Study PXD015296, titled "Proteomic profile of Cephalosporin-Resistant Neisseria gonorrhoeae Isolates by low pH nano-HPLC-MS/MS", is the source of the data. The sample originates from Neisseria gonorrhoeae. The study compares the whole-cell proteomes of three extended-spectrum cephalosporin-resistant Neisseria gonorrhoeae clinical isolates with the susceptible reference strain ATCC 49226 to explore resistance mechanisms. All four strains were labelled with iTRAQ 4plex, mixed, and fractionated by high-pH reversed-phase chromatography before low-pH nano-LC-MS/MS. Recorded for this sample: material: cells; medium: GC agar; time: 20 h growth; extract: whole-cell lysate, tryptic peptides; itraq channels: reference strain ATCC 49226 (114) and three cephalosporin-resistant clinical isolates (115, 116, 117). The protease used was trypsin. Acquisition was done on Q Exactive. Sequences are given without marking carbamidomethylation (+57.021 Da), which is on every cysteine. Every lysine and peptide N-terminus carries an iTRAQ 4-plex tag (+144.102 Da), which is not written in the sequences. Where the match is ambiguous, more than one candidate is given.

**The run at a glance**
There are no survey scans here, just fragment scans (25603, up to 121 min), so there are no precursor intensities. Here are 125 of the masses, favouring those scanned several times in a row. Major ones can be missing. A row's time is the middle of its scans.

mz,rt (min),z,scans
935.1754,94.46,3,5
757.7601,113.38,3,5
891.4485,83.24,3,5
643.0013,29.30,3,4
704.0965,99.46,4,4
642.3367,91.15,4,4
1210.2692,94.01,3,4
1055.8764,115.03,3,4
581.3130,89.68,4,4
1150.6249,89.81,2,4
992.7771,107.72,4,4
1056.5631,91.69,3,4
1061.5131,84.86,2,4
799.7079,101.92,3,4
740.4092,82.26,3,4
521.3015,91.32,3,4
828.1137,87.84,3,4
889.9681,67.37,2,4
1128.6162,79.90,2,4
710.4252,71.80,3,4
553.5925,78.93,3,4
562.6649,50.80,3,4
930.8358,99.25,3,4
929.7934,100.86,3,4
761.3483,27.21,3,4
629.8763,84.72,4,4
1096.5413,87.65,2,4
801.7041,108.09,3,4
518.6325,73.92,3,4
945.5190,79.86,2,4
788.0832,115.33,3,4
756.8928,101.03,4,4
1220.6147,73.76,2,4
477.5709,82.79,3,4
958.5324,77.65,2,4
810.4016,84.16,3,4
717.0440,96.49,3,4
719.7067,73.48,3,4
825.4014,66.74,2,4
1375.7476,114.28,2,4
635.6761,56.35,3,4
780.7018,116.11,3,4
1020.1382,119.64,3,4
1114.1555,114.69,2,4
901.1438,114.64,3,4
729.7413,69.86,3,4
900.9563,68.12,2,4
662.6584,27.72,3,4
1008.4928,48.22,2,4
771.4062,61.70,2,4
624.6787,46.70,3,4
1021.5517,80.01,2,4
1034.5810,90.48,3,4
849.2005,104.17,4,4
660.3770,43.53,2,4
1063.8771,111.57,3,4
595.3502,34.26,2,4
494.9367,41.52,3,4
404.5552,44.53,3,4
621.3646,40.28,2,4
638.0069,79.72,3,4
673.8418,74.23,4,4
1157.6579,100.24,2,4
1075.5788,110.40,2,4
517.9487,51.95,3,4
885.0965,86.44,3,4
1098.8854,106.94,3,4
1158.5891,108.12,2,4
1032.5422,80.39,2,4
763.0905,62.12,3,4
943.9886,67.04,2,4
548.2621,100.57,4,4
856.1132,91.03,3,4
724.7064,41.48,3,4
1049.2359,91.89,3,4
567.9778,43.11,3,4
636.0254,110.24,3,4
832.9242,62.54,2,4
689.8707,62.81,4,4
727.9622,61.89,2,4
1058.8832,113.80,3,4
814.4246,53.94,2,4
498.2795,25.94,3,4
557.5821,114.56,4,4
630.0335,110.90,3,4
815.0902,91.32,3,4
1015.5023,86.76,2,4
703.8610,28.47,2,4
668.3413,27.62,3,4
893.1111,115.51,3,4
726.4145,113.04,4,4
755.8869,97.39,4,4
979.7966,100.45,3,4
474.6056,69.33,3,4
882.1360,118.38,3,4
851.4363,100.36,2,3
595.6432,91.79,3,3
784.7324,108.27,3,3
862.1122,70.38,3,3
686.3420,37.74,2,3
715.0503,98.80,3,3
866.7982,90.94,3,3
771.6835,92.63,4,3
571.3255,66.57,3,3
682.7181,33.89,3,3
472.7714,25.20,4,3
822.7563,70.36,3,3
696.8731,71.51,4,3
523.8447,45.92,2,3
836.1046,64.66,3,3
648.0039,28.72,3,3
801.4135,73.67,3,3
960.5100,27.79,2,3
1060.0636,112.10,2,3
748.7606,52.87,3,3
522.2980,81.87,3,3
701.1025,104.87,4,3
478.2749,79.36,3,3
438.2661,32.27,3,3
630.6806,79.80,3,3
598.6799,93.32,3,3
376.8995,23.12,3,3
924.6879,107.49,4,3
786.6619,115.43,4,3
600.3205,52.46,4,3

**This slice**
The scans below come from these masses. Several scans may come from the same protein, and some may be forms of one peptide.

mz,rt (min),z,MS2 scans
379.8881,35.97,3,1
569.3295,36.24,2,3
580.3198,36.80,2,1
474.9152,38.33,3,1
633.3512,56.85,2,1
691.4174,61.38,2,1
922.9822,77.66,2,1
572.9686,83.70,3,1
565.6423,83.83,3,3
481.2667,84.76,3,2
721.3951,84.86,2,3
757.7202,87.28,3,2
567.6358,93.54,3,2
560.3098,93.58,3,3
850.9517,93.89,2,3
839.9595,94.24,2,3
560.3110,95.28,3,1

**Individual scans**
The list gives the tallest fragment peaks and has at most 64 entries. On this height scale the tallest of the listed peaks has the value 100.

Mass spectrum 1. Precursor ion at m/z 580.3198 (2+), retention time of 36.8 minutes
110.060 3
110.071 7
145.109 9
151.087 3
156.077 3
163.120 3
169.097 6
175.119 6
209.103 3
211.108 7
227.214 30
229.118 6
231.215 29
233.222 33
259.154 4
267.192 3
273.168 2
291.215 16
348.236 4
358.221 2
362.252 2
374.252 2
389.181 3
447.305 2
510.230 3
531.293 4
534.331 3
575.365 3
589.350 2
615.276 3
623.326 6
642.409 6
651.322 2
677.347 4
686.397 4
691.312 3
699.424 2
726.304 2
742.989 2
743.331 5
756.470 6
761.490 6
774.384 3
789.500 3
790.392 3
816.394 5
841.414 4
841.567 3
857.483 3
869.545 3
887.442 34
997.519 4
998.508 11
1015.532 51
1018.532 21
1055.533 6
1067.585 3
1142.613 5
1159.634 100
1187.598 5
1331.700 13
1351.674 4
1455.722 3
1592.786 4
Interpretation: QINEFAK and a sodium ion in place of a proton (+21.982 Da), position not fixed by the fragments, probability 40%
Assigned peaks: 1159.634 is precursor, 291.215 is y1, 145.109 is tag ion, 623.326 is a4, 774.384 is y5, 362.252 is y2, 273.168 is b1, 651.322 is b4

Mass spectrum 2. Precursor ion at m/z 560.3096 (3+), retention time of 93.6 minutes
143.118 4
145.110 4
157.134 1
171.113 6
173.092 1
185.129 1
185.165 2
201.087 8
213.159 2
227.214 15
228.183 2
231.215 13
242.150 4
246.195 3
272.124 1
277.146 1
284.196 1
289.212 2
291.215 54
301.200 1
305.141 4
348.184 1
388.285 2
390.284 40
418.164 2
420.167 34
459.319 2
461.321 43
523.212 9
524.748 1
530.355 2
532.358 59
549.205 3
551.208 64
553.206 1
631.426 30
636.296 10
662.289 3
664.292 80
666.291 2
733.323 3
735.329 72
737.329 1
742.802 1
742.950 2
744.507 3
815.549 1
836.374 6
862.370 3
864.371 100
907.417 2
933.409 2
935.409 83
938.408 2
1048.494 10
Interpretation: CDMIAEAIVAAVK, probability 99%
Assigned peaks: 864.371 is b6, 935.409 is b7, 664.292 is b4, 735.329 is b5, 551.208 is b3, 532.358 is y4, 291.215 is y1, 461.321 is y3, 390.284 is y2, 420.167 is b2, 631.426 is y5, 1048.494 is b8, 636.296 is a4, 523.212 is a3, 201.087 is int(AE), 171.113 is int(VA), 836.374 is a6, 145.110 is tag ion, 305.141 is b1, 143.118 is int(VA-CO), 242.150 is int(VAA), 744.507 is y6, 185.165 is int(IV-CO), 907.417 is a7, 213.159 is int(IV), 277.146 is a1, 157.134 is int(IA-CO), 272.124 is int(AEA), 284.196 is int(AIV), 173.092 is int(AE-CO), 185.129 is int(IA), 815.549 is y7

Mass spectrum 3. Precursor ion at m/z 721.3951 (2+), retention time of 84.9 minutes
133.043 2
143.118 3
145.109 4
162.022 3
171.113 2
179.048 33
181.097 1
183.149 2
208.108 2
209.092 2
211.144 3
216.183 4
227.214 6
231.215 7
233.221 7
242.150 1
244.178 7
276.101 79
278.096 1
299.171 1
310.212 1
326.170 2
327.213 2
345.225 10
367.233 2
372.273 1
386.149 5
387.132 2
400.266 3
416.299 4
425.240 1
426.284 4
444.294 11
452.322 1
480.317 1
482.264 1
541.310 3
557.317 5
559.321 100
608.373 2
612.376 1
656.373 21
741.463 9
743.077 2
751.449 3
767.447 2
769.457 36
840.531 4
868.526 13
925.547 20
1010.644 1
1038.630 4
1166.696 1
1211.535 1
Interpretation: VTVDPLVGLQPC, probability 99%
Assigned peaks: 559.321 is b4, 276.101 is y2, 769.457 is b6, 179.048 is y1, 656.373 is b5, 925.547 is b8, 868.526 is b7, 444.294 is b3, 345.225 is b2, 741.463 is a6, 244.178 is b1, 386.149 is y3-H2O, 416.299 is a3, 145.109 is tag ion, 840.531 is a7, 1038.630 is b9, 426.284 is b3-H2O, 216.183 is a1, 143.118 is int(GL-CO), 211.144 is int(PL), 751.449 is b6-H2O, 541.310 is b4-H2O, 133.043 is imm. C(cam), 171.113 is int(GL), 327.213 is b2-H2O, 367.233 is int(PLVG), 608.373 is int(PLVGLQ), 387.132 is y3-NH3, 183.149 is int(PL-CO), 326.170 is int(DPL), 310.212 is int(PLV), 1166.696 is b10, 480.317 is int(PLVGL), 242.150 is int(LQ), 425.240 is int(VDPL), 299.171 is int(GLQ)

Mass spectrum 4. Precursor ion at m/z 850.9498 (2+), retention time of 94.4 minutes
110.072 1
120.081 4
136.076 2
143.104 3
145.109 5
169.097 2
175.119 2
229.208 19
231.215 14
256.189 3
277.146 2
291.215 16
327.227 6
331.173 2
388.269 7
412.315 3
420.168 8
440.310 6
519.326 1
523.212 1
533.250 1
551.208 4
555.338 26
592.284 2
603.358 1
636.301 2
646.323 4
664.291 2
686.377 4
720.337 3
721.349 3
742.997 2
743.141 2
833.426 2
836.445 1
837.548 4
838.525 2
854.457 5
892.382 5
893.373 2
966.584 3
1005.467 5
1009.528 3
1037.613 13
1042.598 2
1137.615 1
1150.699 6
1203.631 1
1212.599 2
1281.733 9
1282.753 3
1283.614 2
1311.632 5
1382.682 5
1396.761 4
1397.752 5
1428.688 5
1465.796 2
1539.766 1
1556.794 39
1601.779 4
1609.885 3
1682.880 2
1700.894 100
Relative to scan 2, the neutral mass is about 21.98 Da heavier. Shared peaks include scan 2's b2, b3, b4 and y1.
Interpretation: CDMIAEAIVAAVK with a sodium ion in place of a proton (+21.982 Da) (unlocalised), probability 90%
Assigned peaks: 1700.894 is precursor, 291.215 is y1, 1037.613 is y9, 1281.733 is y11, 420.168 is b2, 1150.699 is y10, 1311.632 is b11, 145.109 is tag ion, 1396.761 is y12, 551.208 is b3, 966.584 is y8, 664.291 is b4, 277.146 is a1, 636.301 is a4, 523.212 is a3

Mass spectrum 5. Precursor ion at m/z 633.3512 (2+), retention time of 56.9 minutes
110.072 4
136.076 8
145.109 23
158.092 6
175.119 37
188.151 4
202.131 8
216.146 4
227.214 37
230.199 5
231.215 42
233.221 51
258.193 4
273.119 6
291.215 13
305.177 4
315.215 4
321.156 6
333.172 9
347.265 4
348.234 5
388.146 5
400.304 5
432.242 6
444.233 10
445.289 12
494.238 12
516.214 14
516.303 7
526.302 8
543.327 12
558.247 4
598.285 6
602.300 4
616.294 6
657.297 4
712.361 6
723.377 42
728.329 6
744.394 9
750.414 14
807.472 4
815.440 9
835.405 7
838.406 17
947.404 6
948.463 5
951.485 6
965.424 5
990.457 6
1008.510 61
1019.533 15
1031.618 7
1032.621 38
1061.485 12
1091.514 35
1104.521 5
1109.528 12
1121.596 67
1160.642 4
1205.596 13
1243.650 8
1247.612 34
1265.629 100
Interpretation: IGIDSNALYR, probability 99%
Assigned peaks: 1008.510 is y9, 723.377 is y6, 175.119 is y1, 145.109 is tag ion, 838.406 is y7, 543.327 is b4, 744.394 is b6, 815.440 is b7, 136.076 is imm. Y, 321.156 is y2-NH3, 273.119 is int(SNA), 158.092 is y1-NH3, 951.485 is y8, 400.304 is a3, 230.199 is a1, 388.146 is int(DSNA), 258.193 is b1, 315.215 is b2

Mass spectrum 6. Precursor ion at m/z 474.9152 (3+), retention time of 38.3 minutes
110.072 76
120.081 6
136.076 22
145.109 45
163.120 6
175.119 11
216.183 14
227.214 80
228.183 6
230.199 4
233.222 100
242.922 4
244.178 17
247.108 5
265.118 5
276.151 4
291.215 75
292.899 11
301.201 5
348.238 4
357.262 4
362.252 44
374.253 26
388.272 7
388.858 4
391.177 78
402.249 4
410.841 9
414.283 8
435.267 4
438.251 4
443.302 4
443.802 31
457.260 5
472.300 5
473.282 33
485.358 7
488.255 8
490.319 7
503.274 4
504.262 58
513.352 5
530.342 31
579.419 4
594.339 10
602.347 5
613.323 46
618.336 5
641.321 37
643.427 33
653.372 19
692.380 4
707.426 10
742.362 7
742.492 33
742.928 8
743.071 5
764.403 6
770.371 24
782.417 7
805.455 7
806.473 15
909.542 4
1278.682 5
Interpretation: MN(+0.98)LHEYQAK, probability 99%
Assigned peaks: 391.177 is b2, 110.072 is imm. H, 291.215 is y1, 504.262 is b3, 613.323 is a4, 145.109 is tag ion, 362.252 is y2, 641.321 is b4, 473.282 is y3-NH3, 770.371 is b5, 136.076 is imm. Y, 653.372 is y4, 782.417 is y5, 764.403 is y5-H2O, 472.300 is y3-H2O, 276.151 is b1

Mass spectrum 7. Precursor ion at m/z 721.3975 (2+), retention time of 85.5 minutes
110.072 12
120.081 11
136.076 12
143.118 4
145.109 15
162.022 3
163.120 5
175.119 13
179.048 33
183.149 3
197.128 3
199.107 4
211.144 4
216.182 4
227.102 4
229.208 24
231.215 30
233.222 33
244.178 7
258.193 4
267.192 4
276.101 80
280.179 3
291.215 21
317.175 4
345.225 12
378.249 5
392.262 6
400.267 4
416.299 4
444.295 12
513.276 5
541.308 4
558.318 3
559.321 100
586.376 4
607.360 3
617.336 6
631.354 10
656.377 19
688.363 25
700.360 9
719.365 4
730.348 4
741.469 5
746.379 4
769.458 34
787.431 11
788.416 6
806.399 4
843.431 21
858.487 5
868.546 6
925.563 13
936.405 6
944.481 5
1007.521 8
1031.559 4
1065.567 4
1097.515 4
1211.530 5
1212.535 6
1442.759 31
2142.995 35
Same precursor as scan 3. Shared peaks include that scan's b1, b2, b3, b4, b5, b6, y1 and y2.
Interpretation: VTVDPLVGLQPC, probability 99%
Assigned peaks: 559.321 is b4, 276.101 is y2, 769.458 is b6, 179.048 is y1, 656.377 is b5, 145.109 is tag ion, 444.295 is b3, 345.225 is b2, 244.178 is b1, 541.308 is b4-H2O, 216.182 is a1, 211.144 is int(PL), 416.299 is a3, 183.149 is int(PL-CO)

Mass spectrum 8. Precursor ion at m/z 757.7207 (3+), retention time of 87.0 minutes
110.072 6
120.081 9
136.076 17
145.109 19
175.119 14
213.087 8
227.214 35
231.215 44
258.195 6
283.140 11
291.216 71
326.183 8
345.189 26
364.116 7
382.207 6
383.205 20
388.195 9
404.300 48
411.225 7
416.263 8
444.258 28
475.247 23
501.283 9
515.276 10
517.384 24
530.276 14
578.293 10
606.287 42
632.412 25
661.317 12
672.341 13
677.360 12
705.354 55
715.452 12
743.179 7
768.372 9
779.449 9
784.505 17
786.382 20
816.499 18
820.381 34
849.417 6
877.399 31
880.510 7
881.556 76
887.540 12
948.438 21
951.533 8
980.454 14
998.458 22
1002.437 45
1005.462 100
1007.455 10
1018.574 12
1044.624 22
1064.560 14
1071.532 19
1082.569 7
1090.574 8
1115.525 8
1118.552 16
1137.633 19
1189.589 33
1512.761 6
Interpretation: IGCMVN(+0.98)GAGLAMATM(+15.99)DIIK, probability 99%
Assigned peaks: 1005.462 is b9, 291.216 is y1, 705.354 is b5, 404.300 is y2, 606.287 is b4, 820.381 is b6, 1189.589 is b11, 877.399 is b7, 632.412 is y4, 517.384 is y3, 475.247 is b3, 948.438 is b8, 145.109 is tag ion, 816.499 is y6-CH4SO, 1118.552 is b10, 1064.560 is y8-H2O, 715.452 is y5-CH4SO, 677.360 is a5, 1018.574 is y8-CH4SO, 578.293 is a4, 779.449 is y5, 951.533 is y7, 1082.569 is y8, 364.116 is int(TM(+15.99)D), 258.195 is b1

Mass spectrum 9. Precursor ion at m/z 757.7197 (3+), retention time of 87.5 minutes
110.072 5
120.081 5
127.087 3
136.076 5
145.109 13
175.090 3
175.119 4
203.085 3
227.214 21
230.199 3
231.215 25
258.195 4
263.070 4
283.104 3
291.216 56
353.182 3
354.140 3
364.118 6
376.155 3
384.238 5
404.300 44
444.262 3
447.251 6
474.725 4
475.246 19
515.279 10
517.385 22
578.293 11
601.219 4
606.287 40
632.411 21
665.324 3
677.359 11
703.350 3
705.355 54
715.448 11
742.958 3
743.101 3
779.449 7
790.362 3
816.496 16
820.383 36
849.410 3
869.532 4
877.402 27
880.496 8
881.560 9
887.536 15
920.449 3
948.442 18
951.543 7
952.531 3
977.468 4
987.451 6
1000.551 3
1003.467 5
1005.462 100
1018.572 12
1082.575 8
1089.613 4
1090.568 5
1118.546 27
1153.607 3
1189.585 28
Same precursor as scan 8. Recurring here: scan 8's b10, b11, y1, y2, y3, y4, y5 and y8.
Interpretation: IGCMVN(+0.98)GAGLAMATM(+15.99)DIIK, probability 99%
Assigned peaks: 1005.462 is b9, 291.216 is y1, 705.355 is b5, 404.300 is y2, 606.287 is b4, 820.383 is b6, 1189.585 is b11, 1118.546 is b10, 877.402 is b7, 517.385 is y3, 632.411 is y4, 475.246 is b3, 948.442 is b8, 816.496 is y6-CH4SO, 887.536 is y7-CH4SO, 145.109 is tag ion, 1018.572 is y8-CH4SO, 715.448 is y5-CH4SO, 578.293 is a4, 677.359 is a5, 880.496 is y6, 1082.575 is y8, 779.449 is y5, 987.451 is b9-H2O, 364.118 is int(TM(+15.99)D), 447.251 is a3, 977.468 is a9, 1089.613 is y9-CH4SO, 258.195 is b1, 263.070 is int(M(+15.99)D), 1153.607 is y9, 203.085 is int(AM), 920.449 is a8, 175.090 is int(AM-CO), 230.199 is a1, 849.410 is a7, 376.155 is int(M(+15.99)DI)

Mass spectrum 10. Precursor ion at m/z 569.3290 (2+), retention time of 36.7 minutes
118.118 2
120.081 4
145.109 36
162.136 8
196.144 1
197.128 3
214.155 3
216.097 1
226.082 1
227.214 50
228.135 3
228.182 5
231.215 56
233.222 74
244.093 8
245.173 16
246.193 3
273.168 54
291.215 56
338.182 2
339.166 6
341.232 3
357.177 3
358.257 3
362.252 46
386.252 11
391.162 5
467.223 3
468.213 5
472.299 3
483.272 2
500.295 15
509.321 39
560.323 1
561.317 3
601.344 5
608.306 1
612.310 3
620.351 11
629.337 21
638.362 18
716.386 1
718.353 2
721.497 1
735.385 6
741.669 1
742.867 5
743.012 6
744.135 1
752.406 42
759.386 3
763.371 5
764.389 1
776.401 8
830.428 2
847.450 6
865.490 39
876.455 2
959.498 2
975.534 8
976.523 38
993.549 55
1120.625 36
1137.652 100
Interpretation: QINEFAK, probability 99%
Assigned peaks: 1137.652 is precursor, 291.215 is y1, 273.168 is b1, 362.252 is y2, 752.406 is y5, 509.321 is y3, 865.490 is y6, 145.109 is tag ion, 629.337 is b4, 638.362 is y4, 245.173 is a1, 500.295 is b3, 620.351 is y4-H2O, 386.252 is b2, 776.401 is b5, 244.093 is int(NE), 735.385 is y5-NH3, 847.450 is b6, 339.166 is int(INE-H2O), 601.344 is a4, 391.162 is int(NEF), 120.081 is imm. F, 357.177 is int(INE), 612.310 is b4-NH3, 228.135 is int(IN), 472.299 is a3, 358.257 is a2, 759.386 is b5-NH3, 483.272 is b3-NH3, 560.323 is precursor-H2O²⁺, 216.097 is int(NE-CO), 226.082 is int(NE-H2O)

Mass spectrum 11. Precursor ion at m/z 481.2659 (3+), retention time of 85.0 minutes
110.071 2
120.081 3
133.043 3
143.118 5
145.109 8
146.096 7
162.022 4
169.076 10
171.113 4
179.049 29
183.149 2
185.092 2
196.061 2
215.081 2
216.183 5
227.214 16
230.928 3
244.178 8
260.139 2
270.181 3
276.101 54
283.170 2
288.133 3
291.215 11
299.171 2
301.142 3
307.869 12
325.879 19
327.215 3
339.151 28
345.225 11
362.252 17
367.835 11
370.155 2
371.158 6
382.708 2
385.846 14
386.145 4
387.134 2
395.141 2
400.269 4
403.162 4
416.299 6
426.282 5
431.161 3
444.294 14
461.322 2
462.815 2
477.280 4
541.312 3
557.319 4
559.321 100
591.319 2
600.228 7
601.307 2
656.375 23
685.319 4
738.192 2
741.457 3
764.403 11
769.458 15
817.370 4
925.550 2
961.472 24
Same neutral mass as scan 3, at another charge and at about the same time. The peaks in common include scan 3's b2, b3, b4, b5, b6, b8, y1 and y2.
Interpretation: VTVDPLVGLQPC, probability 99%
Assigned peaks: 559.321 is b4, 276.101 is y2, 179.049 is y1, 656.375 is b5, 769.458 is b6, 444.294 is b3, 345.225 is b2, 244.178 is b1, 145.109 is tag ion, 416.299 is a3, 143.118 is int(GL-CO), 426.282 is b3-H2O, 216.183 is a1, 171.113 is int(GL), 327.215 is b2-H2O, 133.043 is imm. C(cam), 541.312 is b4-H2O, 270.181 is int(LVG), 387.134 is y3-NH3, 925.550 is b8, 299.171 is int(GLQ)

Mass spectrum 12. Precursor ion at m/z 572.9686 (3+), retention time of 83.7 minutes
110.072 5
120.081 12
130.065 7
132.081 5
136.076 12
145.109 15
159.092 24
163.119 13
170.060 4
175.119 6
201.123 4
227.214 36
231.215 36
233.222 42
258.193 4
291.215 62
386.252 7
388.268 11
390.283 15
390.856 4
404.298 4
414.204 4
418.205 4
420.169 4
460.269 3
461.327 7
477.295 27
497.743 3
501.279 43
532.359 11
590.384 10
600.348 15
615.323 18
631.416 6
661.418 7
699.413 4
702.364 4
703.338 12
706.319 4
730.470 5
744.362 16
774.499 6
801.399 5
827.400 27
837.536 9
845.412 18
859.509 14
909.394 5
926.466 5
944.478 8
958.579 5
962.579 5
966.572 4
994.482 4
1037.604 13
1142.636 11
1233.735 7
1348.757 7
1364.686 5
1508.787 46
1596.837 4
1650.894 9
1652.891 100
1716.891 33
Interpretation: CDM(+15.99)IAEAIVAAVK, carrying a sodium ion in place of a proton (+21.982 Da) at an undetermined site, probability 40%
Assigned peaks: 291.215 is y1, 1716.891 is precursor, 390.283 is y2, 145.109 is tag ion, 1037.604 is y9, 532.359 is y4, 1233.735 is y11-CH4SO, 461.327 is y3, 1348.757 is y12-CH4SO, 631.416 is y5, 420.169 is b2, 966.572 is y8

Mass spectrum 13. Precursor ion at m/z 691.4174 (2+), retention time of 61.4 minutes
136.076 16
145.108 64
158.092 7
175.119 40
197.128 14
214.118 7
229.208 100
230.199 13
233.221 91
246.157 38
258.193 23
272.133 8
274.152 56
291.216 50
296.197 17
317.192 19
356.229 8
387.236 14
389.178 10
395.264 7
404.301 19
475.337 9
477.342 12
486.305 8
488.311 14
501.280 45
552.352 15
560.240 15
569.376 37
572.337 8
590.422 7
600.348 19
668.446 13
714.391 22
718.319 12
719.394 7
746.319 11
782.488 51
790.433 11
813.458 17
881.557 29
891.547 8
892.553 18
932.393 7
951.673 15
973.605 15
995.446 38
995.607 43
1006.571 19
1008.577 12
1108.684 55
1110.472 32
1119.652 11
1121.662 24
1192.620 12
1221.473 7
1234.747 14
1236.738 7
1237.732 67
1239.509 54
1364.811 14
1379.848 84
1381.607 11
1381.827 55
Interpretation: EINVNVPVVVR, probability 99%
Assigned peaks: 145.108 is tag ion, 274.152 is b1, 1381.827 is precursor, 1108.684 is y10, 782.488 is y7, 501.280 is b3, 995.607 is y9, 175.119 is y1, 246.157 is a1, 569.376 is y5, 881.557 is y8, 714.391 is b5, 600.348 is b4, 296.197 is int(VPV), 813.458 is b6, 552.352 is y5-NH3, 387.236 is b2, 668.446 is y6, 356.229 is y3-NH3, 158.092 is y1-NH3, 395.264 is int(VPVV)

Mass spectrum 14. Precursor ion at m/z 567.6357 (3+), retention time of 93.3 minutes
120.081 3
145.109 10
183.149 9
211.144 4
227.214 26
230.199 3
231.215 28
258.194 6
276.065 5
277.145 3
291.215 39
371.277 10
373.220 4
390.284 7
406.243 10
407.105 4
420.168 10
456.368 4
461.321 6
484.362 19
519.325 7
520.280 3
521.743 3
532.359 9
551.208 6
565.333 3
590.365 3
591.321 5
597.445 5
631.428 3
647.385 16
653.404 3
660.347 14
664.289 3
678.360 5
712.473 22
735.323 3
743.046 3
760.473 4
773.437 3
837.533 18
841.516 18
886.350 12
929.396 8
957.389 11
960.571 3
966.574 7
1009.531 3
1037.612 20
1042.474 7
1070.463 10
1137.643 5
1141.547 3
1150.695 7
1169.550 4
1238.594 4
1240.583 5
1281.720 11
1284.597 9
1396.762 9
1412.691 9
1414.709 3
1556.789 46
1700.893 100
The same neutral mass as scan 4, in a different charge state. Shared peaks include that scan's b2, b3, b4, y1, y8, y9, y10 and y12.
Interpretation: CDMIAEAIVAAVK with a sodium ion in place of a proton (+21.982 Da) (unlocalised), probability 90%
Assigned peaks: 1700.893 is precursor, 291.215 is y1, 1037.612 is y9, 886.350 is b6, 957.389 is b7, 420.168 is b2, 145.109 is tag ion, 532.359 is y4, 1396.762 is y12, 929.396 is a7, 390.284 is y2, 1150.695 is y10, 966.574 is y8, 461.321 is y3, 551.208 is b3, 1240.583 is b10, 1169.550 is b9, 277.145 is a1, 735.323 is b5, 1141.547 is a9, 664.289 is b4, 631.428 is y5

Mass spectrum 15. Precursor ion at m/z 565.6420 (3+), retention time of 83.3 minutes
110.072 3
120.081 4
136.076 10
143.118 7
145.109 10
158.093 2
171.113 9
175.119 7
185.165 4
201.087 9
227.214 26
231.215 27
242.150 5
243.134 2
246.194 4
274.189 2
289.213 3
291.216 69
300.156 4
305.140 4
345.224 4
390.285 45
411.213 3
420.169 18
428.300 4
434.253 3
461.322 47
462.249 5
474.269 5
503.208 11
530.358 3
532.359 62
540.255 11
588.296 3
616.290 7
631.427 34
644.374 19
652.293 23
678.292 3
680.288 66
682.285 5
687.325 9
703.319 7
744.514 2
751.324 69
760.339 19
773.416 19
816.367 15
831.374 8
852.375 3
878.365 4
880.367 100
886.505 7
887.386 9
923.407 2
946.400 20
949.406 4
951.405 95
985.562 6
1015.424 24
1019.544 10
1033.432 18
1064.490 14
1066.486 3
Relative to scan 2, this peptide measures about 16.00 Da heavier. The peaks in common include that scan's b1, b2, y1, y2, y3, y4, y5 and y6. Moved by the same mass: scan 2's b4 to 680.288, b5 to 751.324, b6 to 880.367, b7 to 951.405, b8 to 1064.490.
Interpretation: CDM(+15.99)IAEAIVAAVK, probability 99%
Assigned peaks: 880.367 is b6, 951.405 is b7, 291.216 is y1, 751.324 is b5, 680.288 is b4, 532.359 is y4, 461.322 is y3, 390.285 is y2, 631.427 is y5, 652.293 is a4, 420.169 is b2, 816.367 is b6-CH4SO, 1064.490 is b8, 503.208 is b3-CH4SO, 145.109 is tag ion, 171.113 is int(VA), 687.325 is b5-CH4SO, 201.087 is int(AE), 616.290 is b4-CH4SO, 143.118 is int(VA-CO), 242.150 is int(VAA), 305.140 is b1, 852.375 is a6, 923.407 is a7, 744.514 is y6, 274.189 is y1-NH3
Likely co-fragmented peptide: HEEYGADSIQVLEGLEAVR, 4+, precursor 565.54. Ions: 175.119 is y1, 345.224 is y3, 411.213 is b2, 474.269 is y4, 540.255 is b3, 644.374 is y6, 703.319 is b4, 760.339 is b5, 773.416 is y7, 831.374 is b6, 886.505 is y8, 946.400 is b7, 1033.432 is b8

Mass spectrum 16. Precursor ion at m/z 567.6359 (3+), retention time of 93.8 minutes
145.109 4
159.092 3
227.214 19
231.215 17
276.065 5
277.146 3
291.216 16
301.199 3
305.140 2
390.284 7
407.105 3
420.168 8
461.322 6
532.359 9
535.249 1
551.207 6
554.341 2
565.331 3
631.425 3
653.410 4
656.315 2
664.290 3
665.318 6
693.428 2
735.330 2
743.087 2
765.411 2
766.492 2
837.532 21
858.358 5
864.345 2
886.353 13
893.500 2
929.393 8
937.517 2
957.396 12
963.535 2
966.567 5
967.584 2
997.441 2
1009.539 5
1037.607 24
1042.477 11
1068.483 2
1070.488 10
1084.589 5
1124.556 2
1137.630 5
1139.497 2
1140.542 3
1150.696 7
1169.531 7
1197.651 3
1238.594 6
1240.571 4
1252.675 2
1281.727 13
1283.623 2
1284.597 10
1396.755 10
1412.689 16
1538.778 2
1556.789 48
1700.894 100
Same precursor as scan 14. The peaks in common include that scan's y2, y3, y4, y5, y8, y9, y10 and y12.
Interpretation: CDMIAEAIVAAVK with a sodium ion in place of a proton (+21.982 Da) (unlocalised), probability 90%
Assigned peaks: 1700.894 is precursor, 1037.607 is y9, 291.216 is y1, 886.353 is b6, 1281.727 is y11, 957.396 is b7, 1042.477 is a8, 1396.755 is y12, 1070.488 is b8, 532.359 is y4, 929.393 is a7, 420.168 is b2, 1169.531 is b9, 390.284 is y2, 1150.696 is y10, 461.322 is y3, 551.207 is b3, 858.358 is a6, 966.567 is y8, 1240.571 is b10, 145.109 is tag ion, 631.425 is y5, 277.146 is a1, 664.290 is b4, 735.330 is b5, 305.140 is b1

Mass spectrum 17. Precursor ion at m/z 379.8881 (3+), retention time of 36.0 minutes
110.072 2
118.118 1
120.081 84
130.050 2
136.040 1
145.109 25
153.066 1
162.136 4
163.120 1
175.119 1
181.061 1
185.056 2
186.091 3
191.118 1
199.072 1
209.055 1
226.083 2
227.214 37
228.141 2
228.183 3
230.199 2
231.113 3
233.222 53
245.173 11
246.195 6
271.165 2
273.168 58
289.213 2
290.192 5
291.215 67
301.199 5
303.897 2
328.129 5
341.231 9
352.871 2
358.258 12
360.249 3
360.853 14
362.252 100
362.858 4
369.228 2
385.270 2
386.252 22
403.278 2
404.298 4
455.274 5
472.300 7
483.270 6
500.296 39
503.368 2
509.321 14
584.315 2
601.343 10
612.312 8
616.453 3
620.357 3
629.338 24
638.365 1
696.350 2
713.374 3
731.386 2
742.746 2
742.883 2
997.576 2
Same neutral mass as scan 10, at another charge. Shared peaks include that scan's b1, b2, b3, b4, y1, y2, y3 and y4.
Interpretation: QINEFAK, probability 99%
Assigned peaks: 362.252 is y2, 120.081 is imm. F, 291.215 is y1, 273.168 is b1, 500.296 is b3, 145.109 is tag ion, 629.338 is b4, 386.252 is b2, 509.321 is y3, 358.258 is a2, 245.173 is a1, 601.343 is a4, 612.312 is b4-NH3, 472.300 is a3, 483.270 is b3-NH3, 620.357 is y4-H2O, 369.228 is b2-NH3, 638.365 is y4

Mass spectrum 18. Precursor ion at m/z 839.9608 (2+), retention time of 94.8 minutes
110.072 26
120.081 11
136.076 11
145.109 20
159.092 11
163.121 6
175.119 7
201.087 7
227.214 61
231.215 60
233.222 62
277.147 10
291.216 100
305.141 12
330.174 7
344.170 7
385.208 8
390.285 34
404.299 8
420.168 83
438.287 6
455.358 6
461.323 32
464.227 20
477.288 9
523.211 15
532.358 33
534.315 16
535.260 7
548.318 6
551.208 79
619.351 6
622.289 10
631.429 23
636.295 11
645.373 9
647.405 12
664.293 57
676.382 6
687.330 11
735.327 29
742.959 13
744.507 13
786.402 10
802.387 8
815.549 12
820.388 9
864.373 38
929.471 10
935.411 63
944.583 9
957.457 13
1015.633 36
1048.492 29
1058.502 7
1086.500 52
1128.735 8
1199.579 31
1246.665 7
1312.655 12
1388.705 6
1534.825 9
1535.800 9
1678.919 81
Same neutral mass as scan 2, at another charge. Recurring here: that scan's b8, y1, y2, y3, y4, y5, y6 and y7.
Interpretation: CDMIAEAIVAAVK, probability 99%
Assigned peaks: 291.216 is y1, 420.168 is b2, 1678.919 is precursor, 551.208 is b3, 935.411 is b7, 664.293 is b4, 864.373 is b6, 1015.633 is y9, 390.285 is y2, 532.358 is y4, 461.323 is y3, 1048.492 is b8, 735.327 is b5, 631.429 is y5, 145.109 is tag ion, 523.211 is a3, 744.507 is y6, 815.549 is y7, 305.141 is b1, 636.295 is a4, 277.147 is a1, 944.583 is y8, 385.208 is int(IAEA), 201.087 is int(AE), 1388.705 is b12

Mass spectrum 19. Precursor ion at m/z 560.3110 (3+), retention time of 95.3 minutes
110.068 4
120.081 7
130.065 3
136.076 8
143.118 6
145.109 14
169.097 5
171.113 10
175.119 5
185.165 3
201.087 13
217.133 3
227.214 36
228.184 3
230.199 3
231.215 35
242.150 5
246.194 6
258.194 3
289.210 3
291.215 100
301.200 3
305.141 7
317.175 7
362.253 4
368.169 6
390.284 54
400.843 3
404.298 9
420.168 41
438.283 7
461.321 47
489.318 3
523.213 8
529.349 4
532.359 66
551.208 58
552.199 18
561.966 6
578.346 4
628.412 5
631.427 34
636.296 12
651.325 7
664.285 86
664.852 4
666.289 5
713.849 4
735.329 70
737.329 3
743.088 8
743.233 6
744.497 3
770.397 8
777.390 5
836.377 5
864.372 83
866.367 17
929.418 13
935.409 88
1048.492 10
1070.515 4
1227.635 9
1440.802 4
The same neutral mass as scan 18, at another charge. Shared peaks include scan 18's b6, b7, b8, y1, y2, y3, y4 and y5.
Interpretation: CDMIAEAIVAAVK, probability 99%
Assigned peaks: 291.215 is y1, 935.409 is b7, 864.372 is b6, 735.329 is b5, 532.359 is y4, 551.208 is b3, 390.284 is y2, 461.321 is y3, 420.168 is b2, 631.427 is y5, 145.109 is tag ion, 201.087 is int(AE), 171.113 is int(VA), 1048.492 is b8, 523.213 is a3, 305.141 is b1, 143.118 is int(VA-CO), 836.377 is a6, 242.150 is int(VAA)

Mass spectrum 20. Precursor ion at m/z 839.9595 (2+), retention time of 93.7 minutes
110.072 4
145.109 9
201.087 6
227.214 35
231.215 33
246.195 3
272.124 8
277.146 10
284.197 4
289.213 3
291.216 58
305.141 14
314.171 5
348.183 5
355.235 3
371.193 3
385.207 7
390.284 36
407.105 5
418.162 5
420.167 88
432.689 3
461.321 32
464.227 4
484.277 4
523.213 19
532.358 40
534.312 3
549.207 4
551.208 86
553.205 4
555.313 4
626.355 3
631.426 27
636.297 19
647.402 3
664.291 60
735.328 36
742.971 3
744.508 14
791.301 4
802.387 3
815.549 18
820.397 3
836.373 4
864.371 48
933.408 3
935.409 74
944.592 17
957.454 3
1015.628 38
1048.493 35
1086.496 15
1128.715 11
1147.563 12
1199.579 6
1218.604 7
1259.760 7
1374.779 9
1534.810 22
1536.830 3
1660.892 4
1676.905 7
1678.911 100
Same neutral mass as scan 2, in a different charge state and at about the same time. Shared peaks include scan 2's b8, y1, y2, y3, y4, y5, y6 and y7.
Interpretation: CDMIAEAIVAAVK, probability 99%
Assigned peaks: 1678.911 is precursor, 420.167 is b2, 551.208 is b3, 935.409 is b7, 664.291 is b4, 291.216 is y1, 864.371 is b6, 532.358 is y4, 1015.628 is y9, 735.328 is b5, 390.284 is y2, 1048.493 is b8, 461.321 is y3, 631.426 is y5, 523.213 is a3, 636.297 is a4, 815.549 is y7, 944.592 is y8, 744.508 is y6, 305.141 is b1, 1147.563 is b9, 1128.715 is y10, 277.146 is a1, 1374.779 is y12, 145.109 is tag ion, 272.124 is int(AEA), 1259.760 is y11, 385.207 is int(IAEA), 1218.604 is b10, 201.087 is int(AE), 314.171 is int(IAE), 284.197 is int(AIV), 836.373 is a6, 355.235 is int(AIVA)

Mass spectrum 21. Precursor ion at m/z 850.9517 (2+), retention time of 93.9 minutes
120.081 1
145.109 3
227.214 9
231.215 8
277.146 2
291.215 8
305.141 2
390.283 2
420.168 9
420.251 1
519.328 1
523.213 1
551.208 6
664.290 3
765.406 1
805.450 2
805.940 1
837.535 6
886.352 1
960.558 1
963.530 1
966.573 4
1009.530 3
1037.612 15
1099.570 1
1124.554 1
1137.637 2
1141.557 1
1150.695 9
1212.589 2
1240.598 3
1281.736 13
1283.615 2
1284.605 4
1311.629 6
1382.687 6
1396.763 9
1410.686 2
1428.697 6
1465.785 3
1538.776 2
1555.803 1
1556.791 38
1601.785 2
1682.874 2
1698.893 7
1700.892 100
Same neutral mass as scan 16, in a different charge state and at about the same time. The peaks in common include that scan's b6, y1, y2, y8, y9, y10, y11 and y12.
Interpretation: CDMIAEAIVAAVK with a sodium ion in place of a proton (+21.982 Da); the site is not settled, probability 90%
Assigned peaks: 1700.892 is precursor, 1037.612 is y9, 1281.736 is y11, 1396.763 is y12, 1150.695 is y10, 420.168 is b2, 291.215 is y1, 551.208 is b3, 1382.687 is a12, 1311.629 is b11, 966.573 is y8, 145.109 is tag ion, 664.290 is b4, 1410.686 is b12, 277.146 is a1, 390.283 is y2, 305.141 is b1, 523.213 is a3, 886.352 is b6

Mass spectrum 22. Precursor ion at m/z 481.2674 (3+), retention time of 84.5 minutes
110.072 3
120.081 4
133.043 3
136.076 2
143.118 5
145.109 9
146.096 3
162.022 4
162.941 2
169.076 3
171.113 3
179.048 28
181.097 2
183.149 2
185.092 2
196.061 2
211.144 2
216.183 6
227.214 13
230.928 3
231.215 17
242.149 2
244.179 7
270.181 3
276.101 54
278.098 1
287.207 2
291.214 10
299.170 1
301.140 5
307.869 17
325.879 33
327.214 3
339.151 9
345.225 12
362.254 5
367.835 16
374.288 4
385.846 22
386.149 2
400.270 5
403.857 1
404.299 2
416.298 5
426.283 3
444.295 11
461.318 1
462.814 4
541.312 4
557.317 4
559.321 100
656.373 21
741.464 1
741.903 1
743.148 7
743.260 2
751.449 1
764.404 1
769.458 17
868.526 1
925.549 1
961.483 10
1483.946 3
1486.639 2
Same neutral mass as scan 7, at another charge. Shared peaks include scan 7's b1, b2, b3, b4, b5, b6, y1 and y2.
Interpretation: VTVDPLVGLQPC, probability 99%
Assigned peaks: 559.321 is b4, 276.101 is y2, 179.048 is y1, 656.373 is b5, 769.458 is b6, 345.225 is b2, 444.295 is b3, 145.109 is tag ion, 244.179 is b1, 216.183 is a1, 143.118 is int(GL-CO), 416.298 is a3, 541.312 is b4-H2O, 133.043 is imm. C(cam), 426.283 is b3-H2O, 327.214 is b2-H2O, 270.181 is int(LVG), 171.113 is int(GL), 183.149 is int(PL-CO), 242.149 is int(LQ), 211.144 is int(PL), 386.149 is y3-H2O, 741.464 is a6, 299.170 is int(GLQ), 868.526 is b7, 751.449 is b6-H2O, 925.549 is b8

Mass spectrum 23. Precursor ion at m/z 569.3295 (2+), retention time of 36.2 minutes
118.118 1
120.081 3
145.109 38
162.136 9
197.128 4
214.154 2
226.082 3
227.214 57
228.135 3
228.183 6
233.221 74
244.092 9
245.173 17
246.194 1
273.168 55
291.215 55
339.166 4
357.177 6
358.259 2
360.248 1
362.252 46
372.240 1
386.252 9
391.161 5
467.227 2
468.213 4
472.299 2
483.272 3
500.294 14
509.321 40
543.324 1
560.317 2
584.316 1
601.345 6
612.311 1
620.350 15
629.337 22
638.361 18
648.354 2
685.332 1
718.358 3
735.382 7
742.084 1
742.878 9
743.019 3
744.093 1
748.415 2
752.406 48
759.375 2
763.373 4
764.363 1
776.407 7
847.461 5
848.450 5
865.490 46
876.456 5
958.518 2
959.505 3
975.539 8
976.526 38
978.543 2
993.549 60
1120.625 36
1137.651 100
The same precursor as scan 10. Shared peaks include that scan's b4, b5, y1, y2, y3, y4, y5 and y6.
Interpretation: QINEFAK, probability 99%
Assigned peaks: 1137.651 is precursor, 291.215 is y1, 273.168 is b1, 752.406 is y5, 362.252 is y2, 865.490 is y6, 509.321 is y3, 145.109 is tag ion, 629.337 is b4, 638.361 is y4, 245.173 is a1, 620.350 is y4-H2O, 500.294 is b3, 244.092 is int(NE), 386.252 is b2, 735.382 is y5-NH3, 776.407 is b5, 357.177 is int(INE), 601.345 is a4, 391.161 is int(NEF), 339.166 is int(INE-H2O), 120.081 is imm. F, 483.272 is b3-NH3, 226.082 is int(NE-H2O), 228.135 is int(IN), 748.415 is a5, 358.259 is a2, 472.299 is a3, 759.375 is b5-NH3, 612.311 is b4-NH3

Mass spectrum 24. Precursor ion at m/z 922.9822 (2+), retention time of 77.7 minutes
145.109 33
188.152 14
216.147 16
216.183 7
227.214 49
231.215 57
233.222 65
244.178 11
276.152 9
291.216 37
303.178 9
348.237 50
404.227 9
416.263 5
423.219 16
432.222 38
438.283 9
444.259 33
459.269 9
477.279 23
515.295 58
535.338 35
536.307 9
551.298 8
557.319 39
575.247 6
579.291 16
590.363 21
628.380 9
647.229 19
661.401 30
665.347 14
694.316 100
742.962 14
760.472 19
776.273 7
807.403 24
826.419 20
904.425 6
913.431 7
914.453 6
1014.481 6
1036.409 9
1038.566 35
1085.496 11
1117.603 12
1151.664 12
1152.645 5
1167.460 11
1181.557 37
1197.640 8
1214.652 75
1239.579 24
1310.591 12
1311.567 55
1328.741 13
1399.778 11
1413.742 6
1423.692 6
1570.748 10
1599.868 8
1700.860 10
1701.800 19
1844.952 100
Interpretation: ASEFDLN(+0.98)YVALEGK, probability 90%
Assigned peaks: 1844.952 is precursor, 694.316 is b5, 348.237 is y2, 432.222 is b3, 291.216 is y1, 1038.566 is y8, 145.109 is tag ion, 661.401 is y5, 807.403 is b6, 477.279 is y3, 590.363 is y4, 760.472 is y6, 579.291 is b4, 216.147 is b1, 188.152 is a1, 1085.496 is b8, 404.227 is a3, 459.269 is y3-H2O, 303.178 is b2, 551.298 is a4, 1413.742 is y11, 904.425 is b7-H2O

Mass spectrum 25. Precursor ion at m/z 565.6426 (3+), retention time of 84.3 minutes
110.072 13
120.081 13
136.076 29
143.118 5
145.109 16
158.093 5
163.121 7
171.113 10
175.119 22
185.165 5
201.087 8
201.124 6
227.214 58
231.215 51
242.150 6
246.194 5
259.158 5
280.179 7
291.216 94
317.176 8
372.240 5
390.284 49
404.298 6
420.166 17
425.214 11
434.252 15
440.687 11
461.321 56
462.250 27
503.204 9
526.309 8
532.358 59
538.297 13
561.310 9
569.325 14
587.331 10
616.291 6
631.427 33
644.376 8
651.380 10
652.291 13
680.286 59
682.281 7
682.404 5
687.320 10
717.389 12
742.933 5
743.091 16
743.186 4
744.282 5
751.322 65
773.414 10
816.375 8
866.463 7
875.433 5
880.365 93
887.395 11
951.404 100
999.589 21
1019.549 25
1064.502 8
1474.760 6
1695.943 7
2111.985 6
Same precursor as scan 15. The peaks in common include that scan's b5, b6, b7, y1, y2, y3, y4 and y5.
Interpretation: CDM(+15.99)IAEAIVAAVK, probability 99%
Assigned peaks: 951.404 is b7, 291.216 is y1, 880.365 is b6, 751.322 is b5, 680.286 is b4, 532.358 is y4, 461.321 is y3, 390.284 is y2, 631.427 is y5, 420.166 is b2, 145.109 is tag ion, 652.291 is a4, 171.113 is int(VA), 503.204 is b3-CH4SO, 201.087 is int(AE), 616.291 is b4-CH4SO, 242.150 is int(VAA), 143.118 is int(VA-CO)

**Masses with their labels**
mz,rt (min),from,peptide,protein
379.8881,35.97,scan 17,QINEFAK,sucC
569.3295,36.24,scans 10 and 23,QINEFAK,sucC
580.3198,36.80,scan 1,QINEFAK with a sodium ion in place of a proton (+21.982 Da) (unlocalised) (only a guess),"sucC, if the peptide is right"
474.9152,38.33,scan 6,MN(+0.98)LHEYQAK,sucC
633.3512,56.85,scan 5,IGIDSNALYR,sucC
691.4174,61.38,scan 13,EINVNVPVVVR,sucC
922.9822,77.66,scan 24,ASEFDLN(+0.98)YVALEGK,sucC
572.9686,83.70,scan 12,CDM(+15.99)IAEAIVAAVK + a sodium ion in place of a proton (+21.982 Da) (site open) (only a guess),"sucC, if the peptide is right"
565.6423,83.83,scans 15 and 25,CDM(+15.99)IAEAIVAAVK,sucC
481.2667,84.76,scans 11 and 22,VTVDPLVGLQPC,sucC
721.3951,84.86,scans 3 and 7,VTVDPLVGLQPC,sucC
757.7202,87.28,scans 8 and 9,IGCMVN(+0.98)GAGLAMATM(+15.99)DIIK,sucC
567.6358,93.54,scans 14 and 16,CDMIAEAIVAAVK with a sodium ion in place of a proton (+21.982 Da) (unlocalised),sucC
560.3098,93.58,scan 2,CDMIAEAIVAAVK,sucC
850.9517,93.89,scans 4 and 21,"CDMIAEAIVAAVK, carrying a sodium ion in place of a proton (+21.982 Da) at an undetermined site",sucC
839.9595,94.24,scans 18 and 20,CDMIAEAIVAAVK,sucC
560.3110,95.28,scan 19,CDMIAEAIVAAVK,sucC

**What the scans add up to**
- Scans 2, 3, 4, 5, 6, 7, 8, 9, 10, 11, 13, 14, 15, 16, 17, 18, 19, 20, 21, 22, 23, 24 and 25: 8 peptides of Succinate--CoA ligase [ADP-forming] subunit beta (sucC, Q5F878). These scans cover residues 1-9, 148-159, 174-180, 217-226, 246-278 and 326-349 of its 388 residues. Scans 1 and 12 may belong here too.